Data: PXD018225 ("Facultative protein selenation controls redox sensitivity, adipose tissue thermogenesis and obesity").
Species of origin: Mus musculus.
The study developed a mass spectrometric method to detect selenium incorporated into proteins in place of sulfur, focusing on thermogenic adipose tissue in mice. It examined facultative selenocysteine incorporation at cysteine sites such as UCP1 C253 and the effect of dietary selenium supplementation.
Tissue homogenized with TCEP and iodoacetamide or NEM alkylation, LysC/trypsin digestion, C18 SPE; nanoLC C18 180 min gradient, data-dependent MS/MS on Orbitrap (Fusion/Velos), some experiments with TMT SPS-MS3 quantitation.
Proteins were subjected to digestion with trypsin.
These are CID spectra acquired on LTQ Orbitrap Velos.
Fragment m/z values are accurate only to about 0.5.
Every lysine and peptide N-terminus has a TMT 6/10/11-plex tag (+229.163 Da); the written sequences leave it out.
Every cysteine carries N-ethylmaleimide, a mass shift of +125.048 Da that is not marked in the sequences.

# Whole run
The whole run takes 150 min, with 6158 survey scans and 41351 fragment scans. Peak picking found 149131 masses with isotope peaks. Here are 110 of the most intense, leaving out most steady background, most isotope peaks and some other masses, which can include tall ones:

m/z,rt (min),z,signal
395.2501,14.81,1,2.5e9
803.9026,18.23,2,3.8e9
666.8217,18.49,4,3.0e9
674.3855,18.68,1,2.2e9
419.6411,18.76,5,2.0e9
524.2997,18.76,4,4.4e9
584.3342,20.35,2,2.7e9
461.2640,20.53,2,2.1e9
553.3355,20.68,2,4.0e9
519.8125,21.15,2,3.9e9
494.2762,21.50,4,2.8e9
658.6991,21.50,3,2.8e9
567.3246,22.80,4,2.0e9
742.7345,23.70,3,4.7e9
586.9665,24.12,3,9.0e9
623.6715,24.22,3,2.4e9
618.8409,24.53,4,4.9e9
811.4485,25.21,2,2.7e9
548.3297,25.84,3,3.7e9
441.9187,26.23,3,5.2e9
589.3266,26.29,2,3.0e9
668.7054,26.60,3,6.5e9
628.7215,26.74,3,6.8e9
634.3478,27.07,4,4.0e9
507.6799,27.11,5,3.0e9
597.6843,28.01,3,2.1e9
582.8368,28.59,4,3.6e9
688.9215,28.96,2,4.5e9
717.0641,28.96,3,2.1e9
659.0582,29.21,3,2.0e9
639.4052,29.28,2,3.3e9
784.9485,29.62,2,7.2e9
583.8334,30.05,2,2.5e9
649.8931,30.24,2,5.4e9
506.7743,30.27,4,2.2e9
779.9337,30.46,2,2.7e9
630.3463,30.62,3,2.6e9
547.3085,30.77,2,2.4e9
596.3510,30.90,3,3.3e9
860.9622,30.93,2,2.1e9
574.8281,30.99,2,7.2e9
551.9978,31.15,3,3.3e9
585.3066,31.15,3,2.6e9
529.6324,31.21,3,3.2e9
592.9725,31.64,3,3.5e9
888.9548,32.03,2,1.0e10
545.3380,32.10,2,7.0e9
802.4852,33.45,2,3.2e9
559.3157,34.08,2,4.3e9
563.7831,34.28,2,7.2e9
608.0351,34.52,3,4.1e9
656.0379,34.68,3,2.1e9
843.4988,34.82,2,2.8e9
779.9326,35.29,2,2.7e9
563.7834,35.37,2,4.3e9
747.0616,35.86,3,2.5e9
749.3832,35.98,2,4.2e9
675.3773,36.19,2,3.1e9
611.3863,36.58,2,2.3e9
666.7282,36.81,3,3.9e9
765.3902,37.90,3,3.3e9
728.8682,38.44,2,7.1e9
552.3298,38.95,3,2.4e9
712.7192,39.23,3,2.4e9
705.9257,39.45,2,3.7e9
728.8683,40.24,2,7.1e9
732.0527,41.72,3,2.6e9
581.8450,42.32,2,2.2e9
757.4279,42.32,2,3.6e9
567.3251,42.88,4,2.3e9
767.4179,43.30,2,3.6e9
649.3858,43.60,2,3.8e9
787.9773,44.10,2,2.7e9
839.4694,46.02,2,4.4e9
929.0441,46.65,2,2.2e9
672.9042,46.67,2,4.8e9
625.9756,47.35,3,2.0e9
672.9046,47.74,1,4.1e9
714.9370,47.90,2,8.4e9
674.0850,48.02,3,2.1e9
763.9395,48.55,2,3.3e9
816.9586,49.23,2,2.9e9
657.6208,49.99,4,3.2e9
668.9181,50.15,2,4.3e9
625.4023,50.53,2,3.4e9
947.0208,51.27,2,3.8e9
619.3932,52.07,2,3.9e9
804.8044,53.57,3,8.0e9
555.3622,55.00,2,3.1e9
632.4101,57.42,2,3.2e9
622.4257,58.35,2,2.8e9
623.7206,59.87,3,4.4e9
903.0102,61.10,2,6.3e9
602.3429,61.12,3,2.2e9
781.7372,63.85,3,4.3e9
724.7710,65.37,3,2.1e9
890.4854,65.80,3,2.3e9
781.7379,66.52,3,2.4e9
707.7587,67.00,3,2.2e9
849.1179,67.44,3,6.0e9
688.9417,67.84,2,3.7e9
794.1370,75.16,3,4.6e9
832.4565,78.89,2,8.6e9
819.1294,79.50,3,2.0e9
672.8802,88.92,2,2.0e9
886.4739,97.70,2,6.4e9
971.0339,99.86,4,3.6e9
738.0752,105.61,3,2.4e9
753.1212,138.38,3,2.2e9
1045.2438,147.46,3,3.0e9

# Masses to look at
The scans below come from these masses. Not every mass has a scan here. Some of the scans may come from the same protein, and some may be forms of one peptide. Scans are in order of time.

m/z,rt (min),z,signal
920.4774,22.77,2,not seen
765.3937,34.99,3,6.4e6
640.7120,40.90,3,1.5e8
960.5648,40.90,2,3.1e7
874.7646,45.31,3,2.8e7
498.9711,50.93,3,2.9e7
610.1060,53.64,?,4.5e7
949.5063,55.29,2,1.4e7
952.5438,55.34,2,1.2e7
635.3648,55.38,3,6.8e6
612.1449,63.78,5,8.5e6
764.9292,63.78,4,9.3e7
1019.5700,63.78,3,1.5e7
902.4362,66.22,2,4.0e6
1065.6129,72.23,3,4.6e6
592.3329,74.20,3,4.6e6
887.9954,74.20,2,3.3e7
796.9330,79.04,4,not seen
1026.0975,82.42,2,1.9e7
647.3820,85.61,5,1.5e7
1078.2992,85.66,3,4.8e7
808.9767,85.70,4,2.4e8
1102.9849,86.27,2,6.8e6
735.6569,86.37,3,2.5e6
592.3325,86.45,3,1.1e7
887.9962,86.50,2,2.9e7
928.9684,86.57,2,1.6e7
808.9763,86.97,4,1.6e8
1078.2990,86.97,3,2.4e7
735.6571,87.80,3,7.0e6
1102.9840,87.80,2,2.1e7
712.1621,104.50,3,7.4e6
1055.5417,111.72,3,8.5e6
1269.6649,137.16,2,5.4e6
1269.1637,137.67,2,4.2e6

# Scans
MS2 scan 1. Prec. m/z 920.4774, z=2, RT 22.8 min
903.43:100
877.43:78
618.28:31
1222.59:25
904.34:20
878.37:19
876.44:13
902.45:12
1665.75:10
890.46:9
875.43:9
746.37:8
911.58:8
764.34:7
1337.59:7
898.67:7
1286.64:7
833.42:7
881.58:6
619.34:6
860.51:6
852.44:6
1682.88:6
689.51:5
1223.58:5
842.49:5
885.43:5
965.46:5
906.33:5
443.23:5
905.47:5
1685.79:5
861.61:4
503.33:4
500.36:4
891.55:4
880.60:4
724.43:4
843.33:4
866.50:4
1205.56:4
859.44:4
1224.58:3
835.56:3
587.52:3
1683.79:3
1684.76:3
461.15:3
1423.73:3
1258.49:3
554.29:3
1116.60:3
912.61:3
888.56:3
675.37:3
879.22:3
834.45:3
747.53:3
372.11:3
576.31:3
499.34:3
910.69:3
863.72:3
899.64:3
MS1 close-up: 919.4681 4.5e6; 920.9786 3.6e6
Explained peaks: 554.29 (y4+) | 724.43 (y6+) | 852.44 (y7+) | 965.46 (y8+) | 1222.59 (y10+) | 1337.59 (y11+) | 503.33 (b3+) | 618.28 (b4+) | 746.37 (b5+) | 875.43 (b6+) | 1116.60 (b8+) | 1286.64 (b10+) | 1423.73 (b11+) | 1665.75 (b13+) | 1205.56 (y10-NH3+) | 911.58 (prec-H2O++) | 619.34 (b4+ 13C) | 747.53 (b5+ 13C) | 1223.58 (y10+ 13C)
Peptide call: GSEDQELQGLHLER - secure

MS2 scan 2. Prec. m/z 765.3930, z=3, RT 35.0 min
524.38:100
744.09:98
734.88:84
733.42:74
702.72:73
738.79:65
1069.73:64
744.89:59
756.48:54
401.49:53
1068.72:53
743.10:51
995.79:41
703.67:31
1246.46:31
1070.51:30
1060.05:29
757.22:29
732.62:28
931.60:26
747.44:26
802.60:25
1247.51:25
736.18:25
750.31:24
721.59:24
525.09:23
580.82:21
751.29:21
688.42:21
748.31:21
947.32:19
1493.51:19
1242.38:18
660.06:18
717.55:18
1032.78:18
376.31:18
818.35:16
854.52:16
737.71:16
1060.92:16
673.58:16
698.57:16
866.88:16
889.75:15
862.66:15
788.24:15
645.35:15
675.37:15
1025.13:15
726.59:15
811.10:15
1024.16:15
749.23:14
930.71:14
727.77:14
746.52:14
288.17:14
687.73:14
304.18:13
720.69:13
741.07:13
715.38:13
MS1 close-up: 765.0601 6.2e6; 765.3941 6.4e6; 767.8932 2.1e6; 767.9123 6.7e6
Explained peaks: -
Peptide call: unknown

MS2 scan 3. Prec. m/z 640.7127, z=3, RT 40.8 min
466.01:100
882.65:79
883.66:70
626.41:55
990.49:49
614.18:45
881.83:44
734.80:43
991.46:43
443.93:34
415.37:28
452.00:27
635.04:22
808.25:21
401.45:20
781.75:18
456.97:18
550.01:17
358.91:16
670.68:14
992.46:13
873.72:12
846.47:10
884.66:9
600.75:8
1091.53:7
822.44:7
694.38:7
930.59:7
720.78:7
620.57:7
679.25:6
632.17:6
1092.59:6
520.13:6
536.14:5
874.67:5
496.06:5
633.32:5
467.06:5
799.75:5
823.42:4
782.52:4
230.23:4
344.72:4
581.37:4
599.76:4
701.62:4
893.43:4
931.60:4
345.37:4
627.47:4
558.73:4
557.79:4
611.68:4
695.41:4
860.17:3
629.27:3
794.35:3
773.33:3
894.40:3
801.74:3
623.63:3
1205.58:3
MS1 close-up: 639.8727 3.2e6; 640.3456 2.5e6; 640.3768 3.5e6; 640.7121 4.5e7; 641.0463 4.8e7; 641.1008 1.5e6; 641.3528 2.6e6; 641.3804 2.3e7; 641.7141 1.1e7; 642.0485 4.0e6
Explained peaks: 581.37 (y4+) | 694.38 (y5+) | 822.44 (y6+) | 893.43 (y7+) | 990.49 (y8+) | 496.06 (y8++) | 1091.53 (y9+) | 781.75 (y11++) | 358.91 (b2++) | 415.37 (b3++) | 930.59 (b4+) | 466.01 (b4++) | 550.01 (b6++) | 614.18 (b7++) | 670.68 (b8++) | 734.80 (b9++) | 808.25 (b10++) | 873.72 (b11++) | 456.97 (b4-H2O++) | 635.04 (prec-H2O+++) | 695.41 (y5+ 13C) | 823.42 (y6+ 13C) | 931.60 (b4+ 13C) | 1092.59 (y9+ 13C)
Peptide call: EKLTPAQLQFMR - secure

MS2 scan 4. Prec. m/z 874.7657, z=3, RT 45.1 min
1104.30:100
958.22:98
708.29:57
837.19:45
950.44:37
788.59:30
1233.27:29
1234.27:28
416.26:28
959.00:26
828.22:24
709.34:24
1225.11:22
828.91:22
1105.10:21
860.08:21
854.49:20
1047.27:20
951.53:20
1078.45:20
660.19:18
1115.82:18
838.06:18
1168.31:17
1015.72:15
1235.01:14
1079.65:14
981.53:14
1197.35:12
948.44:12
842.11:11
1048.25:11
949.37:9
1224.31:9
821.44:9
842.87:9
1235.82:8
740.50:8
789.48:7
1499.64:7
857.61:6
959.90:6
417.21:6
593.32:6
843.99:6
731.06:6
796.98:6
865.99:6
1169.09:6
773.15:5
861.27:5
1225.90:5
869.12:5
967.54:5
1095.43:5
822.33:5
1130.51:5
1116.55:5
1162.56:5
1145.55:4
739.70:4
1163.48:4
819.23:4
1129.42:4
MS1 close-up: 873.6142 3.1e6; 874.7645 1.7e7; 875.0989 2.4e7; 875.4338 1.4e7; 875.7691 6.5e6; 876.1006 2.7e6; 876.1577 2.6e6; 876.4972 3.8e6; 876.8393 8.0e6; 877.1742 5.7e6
Explained peaks: 416.26 (y3+) | 948.44 (y8+) | 1162.56 (y10+) | 660.19 (y11++) | 837.19 (y14++) | 958.22 (y16++) | 1015.72 (y17++) | 1115.82 (y19++) | 593.32 (b3+) | 708.29 (b4+) | 821.44 (b5+) | 950.44 (b6+) | 1078.45 (b7+) | 731.06 (b10++) | 788.59 (b11++) | 1104.30 (b17++) | 1168.31 (b18++) | 1145.55 (y10-NH3+) | 828.91 (b12-H2O++) | 417.21 (y3+ 13C) | 709.34 (b4+ 13C) | 822.33 (b5+ 13C) | 951.53 (b6+ 13C) | 1079.65 (b7+ 13C)
Peptide call: YAEDLEQPERDVATNMDQIR - secure

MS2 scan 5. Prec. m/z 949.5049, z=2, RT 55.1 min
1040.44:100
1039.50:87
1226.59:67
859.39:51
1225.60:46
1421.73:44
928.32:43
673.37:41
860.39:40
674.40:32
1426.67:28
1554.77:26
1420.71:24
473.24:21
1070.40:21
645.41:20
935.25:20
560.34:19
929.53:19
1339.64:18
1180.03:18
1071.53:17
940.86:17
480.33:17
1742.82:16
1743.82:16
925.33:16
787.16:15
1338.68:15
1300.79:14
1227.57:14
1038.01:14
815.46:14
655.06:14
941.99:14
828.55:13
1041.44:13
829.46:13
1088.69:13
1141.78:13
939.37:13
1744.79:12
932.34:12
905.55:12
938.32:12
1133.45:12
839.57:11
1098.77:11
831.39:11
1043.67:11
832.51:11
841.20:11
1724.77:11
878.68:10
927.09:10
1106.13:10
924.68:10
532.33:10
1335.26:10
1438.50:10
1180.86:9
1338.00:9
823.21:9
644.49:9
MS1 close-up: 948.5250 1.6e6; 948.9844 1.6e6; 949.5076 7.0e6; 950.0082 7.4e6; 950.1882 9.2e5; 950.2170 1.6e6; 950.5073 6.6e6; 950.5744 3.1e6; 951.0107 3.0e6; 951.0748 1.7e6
Explained peaks: 644.49 (y6+) | 828.55 (y8+) | 1039.50 (y10+) | 1225.60 (y11+) | 1338.68 (y12+) | 473.24 (b2+) | 560.34 (b3+) | 673.37 (b4+) | 859.39 (b5+) | 1070.40 (b7+) | 939.37 (b6-NH3+) | 532.33 (a3+) | 645.41 (a4+) | 831.39 (a5+) | 1226.59 (a9+) | 1071.53 (b7+ 13C)
Peptide call: DQSIWPNPSAGELVR - probable

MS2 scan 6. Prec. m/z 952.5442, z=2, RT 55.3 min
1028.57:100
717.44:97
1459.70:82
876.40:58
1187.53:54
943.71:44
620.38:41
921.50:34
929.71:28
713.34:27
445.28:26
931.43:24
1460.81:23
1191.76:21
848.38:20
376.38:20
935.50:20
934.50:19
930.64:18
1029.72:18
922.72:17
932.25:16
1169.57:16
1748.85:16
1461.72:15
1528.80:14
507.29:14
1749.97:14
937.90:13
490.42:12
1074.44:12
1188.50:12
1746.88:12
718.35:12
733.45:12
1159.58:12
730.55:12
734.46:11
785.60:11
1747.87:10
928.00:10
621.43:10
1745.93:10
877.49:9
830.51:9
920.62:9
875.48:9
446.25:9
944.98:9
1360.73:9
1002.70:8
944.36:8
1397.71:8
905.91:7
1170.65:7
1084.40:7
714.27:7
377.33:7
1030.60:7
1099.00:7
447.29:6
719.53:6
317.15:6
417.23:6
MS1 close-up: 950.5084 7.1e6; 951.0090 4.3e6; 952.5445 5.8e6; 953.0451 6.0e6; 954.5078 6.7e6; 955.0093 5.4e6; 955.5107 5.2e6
Explained peaks: 376.38 (y1+) | 507.29 (y2+) | 620.38 (y3+) | 717.44 (y4+) | 830.51 (y5+) | 931.43 (y6+) | 1028.57 (y7+) | 1191.76 (y8+) | 1459.70 (y11+) | 730.55 (y11++) | 317.15 (b1+) | 445.28 (b2+) | 713.34 (b5+) | 876.40 (b6+) | 1074.44 (b8+) | 1187.53 (b9+) | 1397.71 (b11+) | 1528.80 (b12+) | 785.60 (y12-H2O++) | 1169.57 (b9-H2O+) | 417.23 (a2+) | 848.38 (a6+) | 1159.58 (a9+) | 943.71 (prec-H2O++) | 377.33 (y1+ 13C) | 446.25 (b2+ 13C) | 621.43 (y3+ 13C) | 714.27 (b5+ 13C) | 718.35 (y4+ 13C) | 877.49 (b6+ 13C) | 932.25 (y6+ 13C) | 1029.72 (y7+ 13C) | 1188.50 (b9+ 13C) | 1460.81 (y11+ 13C)
Peptide call: SQPGNYPTLPLMK - secure

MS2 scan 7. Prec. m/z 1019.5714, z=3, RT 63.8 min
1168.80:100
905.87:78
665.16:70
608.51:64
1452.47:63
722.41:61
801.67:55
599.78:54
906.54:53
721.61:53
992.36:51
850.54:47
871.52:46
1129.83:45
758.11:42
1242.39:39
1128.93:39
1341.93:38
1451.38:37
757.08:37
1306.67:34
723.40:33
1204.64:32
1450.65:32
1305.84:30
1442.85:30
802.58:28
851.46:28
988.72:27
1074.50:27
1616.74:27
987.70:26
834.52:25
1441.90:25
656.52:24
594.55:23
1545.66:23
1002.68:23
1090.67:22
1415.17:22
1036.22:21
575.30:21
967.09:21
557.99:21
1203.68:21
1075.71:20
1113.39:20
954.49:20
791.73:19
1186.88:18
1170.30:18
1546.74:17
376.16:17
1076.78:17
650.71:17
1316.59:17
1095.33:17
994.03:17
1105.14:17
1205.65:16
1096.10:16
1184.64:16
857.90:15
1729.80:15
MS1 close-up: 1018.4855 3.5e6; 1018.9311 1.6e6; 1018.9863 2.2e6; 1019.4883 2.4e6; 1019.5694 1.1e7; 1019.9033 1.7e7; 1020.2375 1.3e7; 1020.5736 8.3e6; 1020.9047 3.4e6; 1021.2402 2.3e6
Explained peaks: 376.16 (y1+) | 575.30 (y3+) | 722.41 (y4+) | 850.54 (y5+) | 987.70 (y6+) | 1074.50 (y7+) | 1203.68 (y8+) | 1316.59 (y9+) | 1128.93 (y17++) | 801.67 (b3+) | 557.99 (b6++) | 608.51 (b7++) | 665.16 (b8++) | 1441.90 (b9+) | 721.61 (b9++) | 757.08 (b10++) | 992.36 (b13++) | 1305.84 (b18++) | 1095.33 (b15-H2O++) | 723.40 (y4+ 13C) | 802.58 (b3+ 13C) | 851.46 (y5+ 13C)
Peptide call: KVDGQQTIIACIESHQFQAK - secure

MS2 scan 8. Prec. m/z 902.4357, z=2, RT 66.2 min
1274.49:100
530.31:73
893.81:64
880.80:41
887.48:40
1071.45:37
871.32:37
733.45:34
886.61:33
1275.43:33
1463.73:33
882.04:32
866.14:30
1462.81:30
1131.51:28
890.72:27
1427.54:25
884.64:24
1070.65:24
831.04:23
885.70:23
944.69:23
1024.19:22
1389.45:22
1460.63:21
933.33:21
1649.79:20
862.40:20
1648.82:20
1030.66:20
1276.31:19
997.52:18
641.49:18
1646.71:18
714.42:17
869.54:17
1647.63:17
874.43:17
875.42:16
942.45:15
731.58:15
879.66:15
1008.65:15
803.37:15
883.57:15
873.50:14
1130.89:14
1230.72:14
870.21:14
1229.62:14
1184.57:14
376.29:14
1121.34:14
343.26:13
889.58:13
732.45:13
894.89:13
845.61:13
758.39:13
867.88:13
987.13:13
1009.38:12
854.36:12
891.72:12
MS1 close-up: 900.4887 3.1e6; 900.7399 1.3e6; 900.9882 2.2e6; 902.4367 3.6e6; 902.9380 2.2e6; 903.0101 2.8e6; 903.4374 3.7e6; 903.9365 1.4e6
Explained peaks: 733.45 (y6+) | 862.40 (y7+) | 933.33 (y8+) | 1274.49 (y10+) | 1389.45 (y11+) | 1460.63 (y12+) | 530.31 (b3+) | 758.39 (b4+) | 871.32 (b5+) | 942.45 (b6+) | 1071.45 (b7+) | 1184.57 (b8+) | 1427.54 (b10+) | 854.36 (b5-NH3+) | 1275.43 (y10+ 13C)
Peptide call: NADCLAELNEAMR - secure

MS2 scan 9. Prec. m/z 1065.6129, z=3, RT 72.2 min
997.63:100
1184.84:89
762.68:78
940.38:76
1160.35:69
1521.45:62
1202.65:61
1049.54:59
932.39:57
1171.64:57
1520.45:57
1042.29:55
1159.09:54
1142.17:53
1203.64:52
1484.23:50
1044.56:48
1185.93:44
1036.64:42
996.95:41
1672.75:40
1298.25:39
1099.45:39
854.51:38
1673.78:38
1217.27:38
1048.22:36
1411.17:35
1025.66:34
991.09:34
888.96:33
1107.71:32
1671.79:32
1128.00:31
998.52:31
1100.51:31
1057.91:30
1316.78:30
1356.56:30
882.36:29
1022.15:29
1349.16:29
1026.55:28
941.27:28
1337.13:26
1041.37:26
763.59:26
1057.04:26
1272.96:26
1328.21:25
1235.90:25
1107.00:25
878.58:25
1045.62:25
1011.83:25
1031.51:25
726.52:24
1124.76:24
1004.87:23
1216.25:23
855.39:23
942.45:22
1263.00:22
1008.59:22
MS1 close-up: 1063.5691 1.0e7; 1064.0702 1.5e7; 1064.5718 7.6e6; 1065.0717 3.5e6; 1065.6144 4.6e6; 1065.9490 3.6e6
Explained peaks: 878.58 (y5+) | 1202.65 (y8+) | 1316.78 (y9+) | 1671.79 (y12+) | 1099.45 (y15++) | 1128.00 (y16++) | 1171.64 (y17++) | 1349.16 (y20++) | 726.52 (b5+) | 854.51 (b6+) | 762.68 (b11++) | 940.38 (b14++) | 996.95 (b15++) | 1159.09 (b18++) | 1216.25 (b19++) | 1272.96 (b20++) | 1337.13 (b21++) | 1328.21 (b21-NH3++ or b21-H2O++) | 855.39 (b6+ 13C) | 1203.64 (y8+ 13C) | 1672.75 (y12+ 13C)
Peptide call: GLVNLQSGAPKPEENPNLNIQFK - secure

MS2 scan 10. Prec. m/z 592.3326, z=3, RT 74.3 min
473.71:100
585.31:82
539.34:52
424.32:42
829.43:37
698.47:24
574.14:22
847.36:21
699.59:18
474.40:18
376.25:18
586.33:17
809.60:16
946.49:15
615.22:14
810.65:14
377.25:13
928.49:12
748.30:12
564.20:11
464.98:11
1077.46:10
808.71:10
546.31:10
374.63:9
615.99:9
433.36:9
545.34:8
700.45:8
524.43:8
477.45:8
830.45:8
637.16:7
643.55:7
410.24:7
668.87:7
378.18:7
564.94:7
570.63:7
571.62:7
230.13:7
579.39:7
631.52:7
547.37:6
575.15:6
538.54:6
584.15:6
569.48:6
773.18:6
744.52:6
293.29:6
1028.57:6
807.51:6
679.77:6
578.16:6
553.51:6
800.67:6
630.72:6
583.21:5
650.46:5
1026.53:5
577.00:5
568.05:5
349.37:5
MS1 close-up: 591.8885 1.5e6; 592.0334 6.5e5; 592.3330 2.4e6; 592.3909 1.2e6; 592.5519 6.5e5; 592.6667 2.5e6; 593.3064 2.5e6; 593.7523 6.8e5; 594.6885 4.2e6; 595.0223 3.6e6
Explained peaks: 585.31 (y5+) | 293.29 (y5++) | 698.47 (y6+) | 829.43 (y7+) | 928.49 (y8+) | 748.30 (b4+) | 374.63 (b4++) | 847.36 (b5+) | 424.32 (b5++) | 946.49 (b6+) | 473.71 (b6++) | 1077.46 (b7+) | 539.34 (b7++) | 744.52 (b11++) | 464.98 (y8++ or b6-H2O++) | 586.33 (y5+ 13C) | 830.45 (y7+ 13C)
Peptide call: NM(ox)EQVVMIPSLLR - secure

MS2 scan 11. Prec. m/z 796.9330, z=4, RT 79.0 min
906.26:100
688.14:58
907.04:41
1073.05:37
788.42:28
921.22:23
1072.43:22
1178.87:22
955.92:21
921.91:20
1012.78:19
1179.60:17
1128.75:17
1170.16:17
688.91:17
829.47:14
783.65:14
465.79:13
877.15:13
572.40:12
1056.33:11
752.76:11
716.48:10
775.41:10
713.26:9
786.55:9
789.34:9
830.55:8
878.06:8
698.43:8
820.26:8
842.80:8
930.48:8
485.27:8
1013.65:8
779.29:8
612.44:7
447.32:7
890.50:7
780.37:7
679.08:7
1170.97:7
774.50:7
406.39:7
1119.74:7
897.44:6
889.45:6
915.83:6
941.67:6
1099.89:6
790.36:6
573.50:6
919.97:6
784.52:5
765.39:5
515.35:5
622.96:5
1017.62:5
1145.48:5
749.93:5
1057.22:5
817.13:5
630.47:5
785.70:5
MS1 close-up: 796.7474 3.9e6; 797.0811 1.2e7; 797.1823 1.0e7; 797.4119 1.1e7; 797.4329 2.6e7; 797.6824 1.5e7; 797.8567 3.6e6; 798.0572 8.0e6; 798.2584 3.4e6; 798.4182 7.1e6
Explained peaks: 820.26 (y14++) | 906.26 (y16++) | 955.92 (y17++) | 1012.78 (y18++) | 1056.33 (y19++) | 752.76 (y21+++) | 1178.87 (y22++) | 515.35 (b3+) | 716.48 (b5+) | 829.47 (b6+) | 930.48 (b7+) | 688.14 (b12++) | 1073.05 (b20++) | 612.44 (b4-NH3+) | 698.43 (b5-H2O+) | 830.55 (b6+ 13C)
Peptide call: SVVNSITGSSNVGDTLPTGQLSNIPWRR - probable

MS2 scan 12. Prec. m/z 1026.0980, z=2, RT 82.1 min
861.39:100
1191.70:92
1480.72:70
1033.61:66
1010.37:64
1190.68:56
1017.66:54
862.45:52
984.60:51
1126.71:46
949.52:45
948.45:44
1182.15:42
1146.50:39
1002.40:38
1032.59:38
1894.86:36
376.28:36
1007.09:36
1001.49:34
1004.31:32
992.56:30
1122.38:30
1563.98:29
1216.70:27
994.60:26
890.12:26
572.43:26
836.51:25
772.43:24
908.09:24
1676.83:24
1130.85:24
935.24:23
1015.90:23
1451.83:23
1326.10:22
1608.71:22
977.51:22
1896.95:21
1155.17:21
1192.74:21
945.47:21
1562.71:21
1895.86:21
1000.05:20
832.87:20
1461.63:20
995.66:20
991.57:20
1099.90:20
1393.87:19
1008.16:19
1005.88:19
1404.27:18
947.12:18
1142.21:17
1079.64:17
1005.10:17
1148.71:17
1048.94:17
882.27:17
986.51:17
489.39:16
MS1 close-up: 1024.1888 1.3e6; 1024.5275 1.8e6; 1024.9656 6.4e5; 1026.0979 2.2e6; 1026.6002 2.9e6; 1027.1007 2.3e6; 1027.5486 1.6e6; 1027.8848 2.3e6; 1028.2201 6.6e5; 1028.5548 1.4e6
Explained peaks: 376.28 (y1+) | 489.39 (y2+) | 836.51 (y5+) | 1032.59 (y7+) | 1190.68 (y9+) | 572.43 (b3+) | 861.39 (b6+) | 948.45 (b7+) | 1562.71 (b13+) | 1001.49 (b8-H2O+) | 1002.40 (b8-NH3+) | 862.45 (b6+ 13C)
Peptide call: TLQSSDSAPVSFLLK - secure

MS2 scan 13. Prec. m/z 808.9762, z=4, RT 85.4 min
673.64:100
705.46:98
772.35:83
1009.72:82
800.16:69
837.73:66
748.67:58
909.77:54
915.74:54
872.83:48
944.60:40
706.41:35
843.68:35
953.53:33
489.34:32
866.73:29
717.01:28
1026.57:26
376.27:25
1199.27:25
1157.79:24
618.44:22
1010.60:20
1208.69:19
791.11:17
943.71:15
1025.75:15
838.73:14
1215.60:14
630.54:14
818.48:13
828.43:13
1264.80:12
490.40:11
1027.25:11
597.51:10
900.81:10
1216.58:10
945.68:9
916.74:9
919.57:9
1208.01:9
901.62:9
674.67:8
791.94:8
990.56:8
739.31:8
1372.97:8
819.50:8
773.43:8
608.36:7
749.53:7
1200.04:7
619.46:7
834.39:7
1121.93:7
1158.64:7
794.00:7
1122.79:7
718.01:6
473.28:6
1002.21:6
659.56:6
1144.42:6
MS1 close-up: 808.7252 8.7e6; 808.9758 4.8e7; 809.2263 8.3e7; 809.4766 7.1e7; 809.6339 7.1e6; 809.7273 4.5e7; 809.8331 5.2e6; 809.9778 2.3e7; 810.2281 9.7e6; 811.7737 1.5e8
Explained peaks: 376.27 (y1+) | 489.34 (y2+) | 618.44 (y3+) | 705.46 (y4+) | 818.48 (y5+) | 919.57 (y6+) | 990.56 (y7+) | 1215.60 (y9+) | 608.36 (y9++) | 659.56 (b6++) | 717.01 (b7++) | 630.54 (b9+++) | 1009.72 (b10++) | 748.67 (b12+++) | 1157.79 (b13++) | 772.35 (b13+++) | 1208.01 (b14++) | 1264.80 (b15++) | 843.68 (b15+++) | 872.83 (b16+++) | 1372.97 (b17++) | 915.74 (b17+++) | 953.53 (b18+++) | 1199.27 (b14-H2O++) | 490.40 (y2+ 13C) | 619.46 (y3+ 13C) | 706.41 (y4+ 13C) | 819.50 (y5+ 13C) | 1216.58 (y9+ 13C)
Peptide call: EKLCFLDKVEPQATISEIK - secure

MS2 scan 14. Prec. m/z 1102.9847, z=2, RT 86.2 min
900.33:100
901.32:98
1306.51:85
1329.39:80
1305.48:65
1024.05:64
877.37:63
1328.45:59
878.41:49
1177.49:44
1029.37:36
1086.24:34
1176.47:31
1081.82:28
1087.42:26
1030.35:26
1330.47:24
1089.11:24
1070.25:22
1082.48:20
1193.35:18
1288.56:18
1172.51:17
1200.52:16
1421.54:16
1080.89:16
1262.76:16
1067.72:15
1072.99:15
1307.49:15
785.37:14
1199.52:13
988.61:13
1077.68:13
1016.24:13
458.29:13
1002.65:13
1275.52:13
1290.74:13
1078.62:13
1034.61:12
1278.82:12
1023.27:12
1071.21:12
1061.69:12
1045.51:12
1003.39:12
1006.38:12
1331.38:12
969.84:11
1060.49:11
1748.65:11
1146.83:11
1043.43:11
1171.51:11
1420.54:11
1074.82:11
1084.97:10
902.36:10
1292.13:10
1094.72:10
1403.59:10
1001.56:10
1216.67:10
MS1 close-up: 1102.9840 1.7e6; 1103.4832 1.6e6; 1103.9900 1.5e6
Explained peaks: 877.37 (y6+) | 1006.38 (y7+) | 1176.47 (y9+) | 1305.48 (y10+) | 1420.54 (y11+) | 458.29 (b1+) | 785.37 (b3+) | 900.33 (b4+) | 1029.37 (b5+) | 1086.24 (b6+) | 1199.52 (b7+) | 1328.45 (b8+) | 1171.51 (a7+) | 1030.35 (b5+ 13C) | 1087.42 (b6+ 13C)
Peptide call: CCVDEGLEPTCFER - secure

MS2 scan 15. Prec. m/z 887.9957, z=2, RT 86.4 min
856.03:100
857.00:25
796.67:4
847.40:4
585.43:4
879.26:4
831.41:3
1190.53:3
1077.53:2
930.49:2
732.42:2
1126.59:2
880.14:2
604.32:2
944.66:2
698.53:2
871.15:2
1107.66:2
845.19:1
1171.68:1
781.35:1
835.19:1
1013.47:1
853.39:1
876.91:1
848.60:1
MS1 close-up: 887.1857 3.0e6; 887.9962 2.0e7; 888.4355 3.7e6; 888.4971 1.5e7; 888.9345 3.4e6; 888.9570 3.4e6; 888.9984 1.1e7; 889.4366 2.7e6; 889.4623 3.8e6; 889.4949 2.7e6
Explained peaks: 585.43 (y5+) | 732.42 (b4+) | 831.41 (b5+) | 930.49 (b6+) | 1077.53 (b7+) | 1190.53 (b8+) | 879.26 (prec-H2O++)
Peptide call: NMEQVVM(ox)IPSLLR - probable

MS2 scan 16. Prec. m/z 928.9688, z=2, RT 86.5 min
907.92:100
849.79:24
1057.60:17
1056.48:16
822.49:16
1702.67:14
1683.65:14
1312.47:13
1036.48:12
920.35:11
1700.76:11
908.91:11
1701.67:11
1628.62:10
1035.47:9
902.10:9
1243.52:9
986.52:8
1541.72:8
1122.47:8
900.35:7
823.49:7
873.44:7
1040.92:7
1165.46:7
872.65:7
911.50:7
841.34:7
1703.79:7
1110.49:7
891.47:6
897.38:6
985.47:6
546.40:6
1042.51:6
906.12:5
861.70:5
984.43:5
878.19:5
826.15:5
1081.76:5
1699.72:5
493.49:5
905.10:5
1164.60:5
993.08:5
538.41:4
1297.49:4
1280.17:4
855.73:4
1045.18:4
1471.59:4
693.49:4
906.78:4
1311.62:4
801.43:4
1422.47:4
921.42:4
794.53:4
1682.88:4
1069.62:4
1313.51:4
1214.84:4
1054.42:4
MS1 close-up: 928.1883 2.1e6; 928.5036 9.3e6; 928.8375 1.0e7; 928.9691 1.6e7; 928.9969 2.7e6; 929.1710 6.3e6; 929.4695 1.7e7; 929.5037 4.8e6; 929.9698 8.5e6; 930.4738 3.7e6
Explained peaks: 801.43 (y5+) | 1035.47 (y7+) | 1164.60 (y8+) | 1311.62 (y9+) | 546.40 (b3+) | 693.49 (b4+) | 822.49 (b5+) | 985.47 (b6+) | 1056.48 (b7+) | 1682.88 (b11+) | 794.53 (a5+) | 823.49 (b5+ 13C)
Peptide call: STQFEYAWCLVR - probable

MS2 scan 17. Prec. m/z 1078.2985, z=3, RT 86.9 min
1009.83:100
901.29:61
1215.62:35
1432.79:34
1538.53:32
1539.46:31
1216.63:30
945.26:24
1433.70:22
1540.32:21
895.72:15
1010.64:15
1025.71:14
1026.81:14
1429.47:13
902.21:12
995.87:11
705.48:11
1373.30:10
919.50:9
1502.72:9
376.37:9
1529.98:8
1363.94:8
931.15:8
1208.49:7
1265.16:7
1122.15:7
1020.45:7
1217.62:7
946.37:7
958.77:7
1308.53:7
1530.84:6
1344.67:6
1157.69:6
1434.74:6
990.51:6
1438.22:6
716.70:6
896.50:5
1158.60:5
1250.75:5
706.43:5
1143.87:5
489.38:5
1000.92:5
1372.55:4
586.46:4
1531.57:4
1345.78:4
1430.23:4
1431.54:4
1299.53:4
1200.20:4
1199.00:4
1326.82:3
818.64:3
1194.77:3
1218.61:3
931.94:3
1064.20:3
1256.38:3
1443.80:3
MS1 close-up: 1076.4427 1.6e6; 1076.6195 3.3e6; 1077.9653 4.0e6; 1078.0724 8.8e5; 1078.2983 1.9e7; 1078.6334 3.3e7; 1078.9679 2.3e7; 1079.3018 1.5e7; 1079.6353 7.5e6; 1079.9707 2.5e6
The same neutral mass as scan 13, at another charge, but 2 min later. Shared peaks include scan 13's b13++, y1+, y2+, y4+, y5+, y6+, y7+ and y9+.
Explained peaks: 376.37 (y1+) | 489.38 (y2+) | 705.48 (y4+) | 818.64 (y5+) | 919.50 (y6+) | 990.51 (y7+) | 1215.62 (y9+) | 1344.67 (y10+) | 1443.80 (y11+) | 901.29 (y12++) | 958.77 (y13++) | 1432.79 (b7+) | 895.72 (b8++) | 945.26 (b9++) | 1009.83 (b10++) | 1122.15 (b12++) | 1157.69 (b13++) | 1308.53 (b16++) | 1429.47 (b18++) | 706.43 (y4+ 13C) | 1216.63 (y9+ 13C) | 1345.78 (y10+ 13C) | 1433.70 (b7+ 13C)
Peptide call: EKLCFLDKVEPQATISEIK - secure

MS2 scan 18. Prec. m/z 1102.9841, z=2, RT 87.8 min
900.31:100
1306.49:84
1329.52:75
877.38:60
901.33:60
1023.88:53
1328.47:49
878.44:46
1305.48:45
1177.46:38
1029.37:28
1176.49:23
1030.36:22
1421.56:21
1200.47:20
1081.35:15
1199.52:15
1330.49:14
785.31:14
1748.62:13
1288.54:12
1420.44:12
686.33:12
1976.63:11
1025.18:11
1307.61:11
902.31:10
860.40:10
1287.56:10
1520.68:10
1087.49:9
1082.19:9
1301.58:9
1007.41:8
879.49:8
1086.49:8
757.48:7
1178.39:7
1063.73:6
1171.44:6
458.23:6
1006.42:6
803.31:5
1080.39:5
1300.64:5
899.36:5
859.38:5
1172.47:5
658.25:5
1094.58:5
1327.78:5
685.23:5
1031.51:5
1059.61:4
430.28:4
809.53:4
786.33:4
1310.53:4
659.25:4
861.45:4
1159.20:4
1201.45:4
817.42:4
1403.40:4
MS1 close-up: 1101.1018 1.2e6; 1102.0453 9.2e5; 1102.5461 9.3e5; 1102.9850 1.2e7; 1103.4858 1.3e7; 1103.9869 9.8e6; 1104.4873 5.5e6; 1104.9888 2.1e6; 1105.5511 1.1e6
Same precursor as scan 14, but 2 min later. Shared peaks include scan 14's b6+, b7+, b8+, y6+, y7+, y9+, y10+ and y11+.
Explained peaks: 877.38 (y6+) | 1006.42 (y7+) | 1176.49 (y9+) | 1305.48 (y10+) | 1420.44 (y11+) | 458.23 (b1+) | 686.33 (b2+) | 785.31 (b3+) | 900.31 (b4+) | 1029.37 (b5+) | 1086.49 (b6+) | 1199.52 (b7+) | 1328.47 (b8+) | 859.38 (y6-H2O+) | 860.40 (y6-NH3+) | 1287.56 (y10-H2O+) | 1288.54 (y10-NH3+) | 1310.53 (b8-H2O+) | 430.28 (a1+) | 658.25 (a2+) | 1171.44 (a7+) | 786.33 (b3+ 13C) | 861.45 (y6-NH3+ 13C) | 901.33 (b4+ 13C) | 1030.36 (b5+ 13C)
Peptide call: CCVDEGLEPTCFER - secure

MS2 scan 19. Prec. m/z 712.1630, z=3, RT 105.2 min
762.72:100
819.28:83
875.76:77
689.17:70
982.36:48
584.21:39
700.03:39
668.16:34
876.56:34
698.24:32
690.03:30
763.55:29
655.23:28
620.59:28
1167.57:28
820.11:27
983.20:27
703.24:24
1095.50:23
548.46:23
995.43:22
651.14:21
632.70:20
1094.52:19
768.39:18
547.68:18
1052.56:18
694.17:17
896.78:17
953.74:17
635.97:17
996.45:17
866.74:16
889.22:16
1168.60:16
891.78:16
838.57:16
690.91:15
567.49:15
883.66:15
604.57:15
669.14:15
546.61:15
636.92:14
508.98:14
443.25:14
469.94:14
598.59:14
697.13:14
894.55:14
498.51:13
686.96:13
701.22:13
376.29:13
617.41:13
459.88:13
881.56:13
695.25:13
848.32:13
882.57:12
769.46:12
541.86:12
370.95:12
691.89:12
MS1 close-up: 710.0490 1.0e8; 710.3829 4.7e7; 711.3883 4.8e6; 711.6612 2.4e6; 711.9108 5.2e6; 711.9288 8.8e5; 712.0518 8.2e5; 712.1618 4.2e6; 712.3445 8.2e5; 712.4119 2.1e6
Explained peaks: -
Peptide call: not identified

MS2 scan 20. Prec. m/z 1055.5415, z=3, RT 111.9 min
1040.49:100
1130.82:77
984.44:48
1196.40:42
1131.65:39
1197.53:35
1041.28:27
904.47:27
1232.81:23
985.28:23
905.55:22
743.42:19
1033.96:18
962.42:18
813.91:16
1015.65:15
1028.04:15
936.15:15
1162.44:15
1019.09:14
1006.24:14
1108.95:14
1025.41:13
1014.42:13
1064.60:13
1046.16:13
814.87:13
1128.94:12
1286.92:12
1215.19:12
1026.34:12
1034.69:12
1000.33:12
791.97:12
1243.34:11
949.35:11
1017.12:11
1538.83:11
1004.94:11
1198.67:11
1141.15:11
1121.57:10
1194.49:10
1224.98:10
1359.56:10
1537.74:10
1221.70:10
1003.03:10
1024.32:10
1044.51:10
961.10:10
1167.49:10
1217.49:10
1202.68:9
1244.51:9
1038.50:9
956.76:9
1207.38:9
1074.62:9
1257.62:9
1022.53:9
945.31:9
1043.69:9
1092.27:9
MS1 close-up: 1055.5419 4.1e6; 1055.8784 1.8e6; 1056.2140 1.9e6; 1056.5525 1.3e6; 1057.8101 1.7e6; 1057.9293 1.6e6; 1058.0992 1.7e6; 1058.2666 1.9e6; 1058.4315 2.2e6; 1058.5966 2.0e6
Explained peaks: -
Peptide call: none found

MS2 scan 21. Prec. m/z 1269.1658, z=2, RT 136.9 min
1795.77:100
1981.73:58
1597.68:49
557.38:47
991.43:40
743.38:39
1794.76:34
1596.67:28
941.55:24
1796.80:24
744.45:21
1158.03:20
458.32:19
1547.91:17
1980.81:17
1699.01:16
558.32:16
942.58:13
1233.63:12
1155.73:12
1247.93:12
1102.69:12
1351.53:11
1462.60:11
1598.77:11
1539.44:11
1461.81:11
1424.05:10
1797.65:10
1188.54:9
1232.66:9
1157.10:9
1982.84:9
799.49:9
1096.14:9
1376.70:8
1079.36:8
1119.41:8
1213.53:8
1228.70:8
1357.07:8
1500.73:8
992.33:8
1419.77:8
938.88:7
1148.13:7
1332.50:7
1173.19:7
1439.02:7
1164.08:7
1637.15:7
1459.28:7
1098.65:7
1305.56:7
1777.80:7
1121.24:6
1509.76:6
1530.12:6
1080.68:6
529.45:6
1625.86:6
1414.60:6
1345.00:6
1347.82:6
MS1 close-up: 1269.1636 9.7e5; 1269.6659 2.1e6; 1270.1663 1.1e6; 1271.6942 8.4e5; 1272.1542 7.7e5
Explained peaks: 991.43 (y7+) | 1119.41 (y8+) | 1232.66 (y9+) | 1596.67 (y13+) | 1794.76 (y15+) | 1980.81 (y16+) | 458.32 (b2+) | 557.38 (b3+) | 743.38 (b4+) | 941.55 (b6+) | 1305.56 (b10+) | 1777.80 (y15-NH3+) | 1188.54 (b9-H2O+) | 1625.86 (b13-H2O+) | 529.45 (a3+) | 558.32 (b3+ 13C) | 744.45 (b4+ 13C) | 942.58 (b6+ 13C) | 992.33 (y7+ 13C)
Peptide call: DLVWPTPPAVLQPFQDTCR - probable

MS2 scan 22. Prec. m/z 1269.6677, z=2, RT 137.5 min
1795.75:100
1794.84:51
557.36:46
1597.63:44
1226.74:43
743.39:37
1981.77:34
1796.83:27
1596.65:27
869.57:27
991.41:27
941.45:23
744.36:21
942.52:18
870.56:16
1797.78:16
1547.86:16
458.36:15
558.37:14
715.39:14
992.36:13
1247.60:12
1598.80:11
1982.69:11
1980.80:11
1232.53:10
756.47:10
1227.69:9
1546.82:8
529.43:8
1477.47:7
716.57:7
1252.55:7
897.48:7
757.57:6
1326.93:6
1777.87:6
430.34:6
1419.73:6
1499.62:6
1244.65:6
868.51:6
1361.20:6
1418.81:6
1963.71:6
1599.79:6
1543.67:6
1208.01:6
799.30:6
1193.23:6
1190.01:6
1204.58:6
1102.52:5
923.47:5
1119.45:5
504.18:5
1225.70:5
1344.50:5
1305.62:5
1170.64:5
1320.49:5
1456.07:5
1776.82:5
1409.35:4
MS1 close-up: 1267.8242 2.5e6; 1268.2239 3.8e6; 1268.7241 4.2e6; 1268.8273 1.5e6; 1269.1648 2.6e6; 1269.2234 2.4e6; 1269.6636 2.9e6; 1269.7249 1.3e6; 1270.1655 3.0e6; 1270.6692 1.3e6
Explained peaks: 504.18 (y3+) | 991.41 (y7+) | 1119.45 (y8+) | 1232.53 (y9+) | 1499.62 (y12+) | 1596.65 (y13+) | 1794.84 (y15+) | 1980.80 (y16+) | 458.36 (b2+) | 557.36 (b3+) | 743.39 (b4+) | 941.45 (b6+) | 1305.62 (b10+) | 1418.81 (b11+) | 1546.82 (b12+) | 1102.52 (y8-NH3+) | 1776.82 (y15-H2O+) | 1777.87 (y15-NH3+) | 923.47 (b6-H2O+) | 430.34 (a2+) | 529.43 (a3+) | 715.39 (a4+) | 558.37 (b3+ 13C) | 744.36 (b4+ 13C) | 992.36 (y7+ 13C) | 1419.73 (b11+ 13C)
Peptide call: DLVWPTPPAVLQPFQDTCR via the M+1 peak - secure

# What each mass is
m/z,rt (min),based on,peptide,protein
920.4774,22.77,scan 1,GSEDQELQGLHLER,Myo1g
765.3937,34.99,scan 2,no label,-
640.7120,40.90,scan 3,EKLTPAQLQFMR,Coa3
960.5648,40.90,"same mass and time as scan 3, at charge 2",EKLTPAQLQFMR,Coa3
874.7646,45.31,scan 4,YAEDLEQPERDVATNMDQIR,Sash1
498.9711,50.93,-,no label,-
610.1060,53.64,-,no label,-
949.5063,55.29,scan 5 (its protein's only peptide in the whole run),DQSIWPNPSAGELVR,Mdfic (rests on one peptide)
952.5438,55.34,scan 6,SQPGNYPTLPLMK,Sash1
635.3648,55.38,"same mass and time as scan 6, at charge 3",SQPGNYPTLPLMK,Sash1
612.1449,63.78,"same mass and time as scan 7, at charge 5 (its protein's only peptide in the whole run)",KVDGQQTIIACIESHQFQAK,Capza2 (rests on one peptide)
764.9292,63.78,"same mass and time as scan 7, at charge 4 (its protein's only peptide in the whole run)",KVDGQQTIIACIESHQFQAK,Capza2 (rests on one peptide)
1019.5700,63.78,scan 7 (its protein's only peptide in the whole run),KVDGQQTIIACIESHQFQAK,Capza2 (rests on one peptide)
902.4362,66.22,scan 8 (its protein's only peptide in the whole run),NADCLAELNEAMR,Irf2bp1 (rests on one peptide)
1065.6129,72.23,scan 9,GLVNLQSGAPKPEENPNLNIQFK,Ap3m1
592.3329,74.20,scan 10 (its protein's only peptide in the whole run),NM(ox)EQVVMIPSLLR,Thrsp (rests on one peptide)
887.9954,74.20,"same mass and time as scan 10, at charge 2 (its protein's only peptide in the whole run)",NM(ox)EQVVMIPSLLR,Thrsp (rests on one peptide)
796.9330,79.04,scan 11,SVVNSITGSSNVGDTLPTGQLSNIPWRR,Ap3m1
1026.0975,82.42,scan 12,TLQSSDSAPVSFLLK,Fmo2
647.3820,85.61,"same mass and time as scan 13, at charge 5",EKLCFLDKVEPQATISEIK,Tecr
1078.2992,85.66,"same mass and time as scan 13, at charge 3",EKLCFLDKVEPQATISEIK,Tecr
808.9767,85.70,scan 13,EKLCFLDKVEPQATISEIK,Tecr
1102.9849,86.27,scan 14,CCVDEGLEPTCFER,Fmo2
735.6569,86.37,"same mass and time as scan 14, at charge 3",CCVDEGLEPTCFER,Fmo2
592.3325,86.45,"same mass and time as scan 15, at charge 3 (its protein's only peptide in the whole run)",NMEQVVM(ox)IPSLLR,Thrsp (rests on one peptide)
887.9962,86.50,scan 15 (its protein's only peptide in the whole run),NMEQVVM(ox)IPSLLR,Thrsp (rests on one peptide)
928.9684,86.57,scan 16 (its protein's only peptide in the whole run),STQFEYAWCLVR,Fis1 (rests on one peptide)
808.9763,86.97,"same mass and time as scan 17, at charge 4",EKLCFLDKVEPQATISEIK,Tecr
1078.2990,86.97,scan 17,EKLCFLDKVEPQATISEIK,Tecr
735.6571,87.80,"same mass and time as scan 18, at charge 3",CCVDEGLEPTCFER,Fmo2
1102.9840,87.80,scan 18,CCVDEGLEPTCFER,Fmo2
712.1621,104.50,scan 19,no label,-
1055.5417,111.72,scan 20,no label,-
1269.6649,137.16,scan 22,DLVWPTPPAVLQPFQDTCR via the M+1 peak,Myo1g
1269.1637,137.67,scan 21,DLVWPTPPAVLQPFQDTCR,Myo1g

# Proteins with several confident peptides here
- Scans 1, 21 and 22: 2 peptides of Unconventional myosin-Ig (Myo1g, Q5SUA5). These scans cover residues 216-229 and 777-795 of its 1024 residues.
- Scans 4 and 6: 2 peptides of SAM and SH3 domain-containing protein 1 (Sash1, P59808). These scans cover residues 754-766 and 1113-1132 of its 1230 residues.
- Scans 9 and 11: 2 peptides of AP-3 complex subunit mu-1 (Ap3m1, Q9JKC8). These scans cover residues 142-169 and 356-378 of its 418 residues.
- Scans 12, 14 and 18: 2 peptides of Dimethylaniline monooxygenase [N-oxide-forming] 2 (Fmo2, Q8K2I3). These scans cover residues 20-33 and 503-517 of its 535 residues.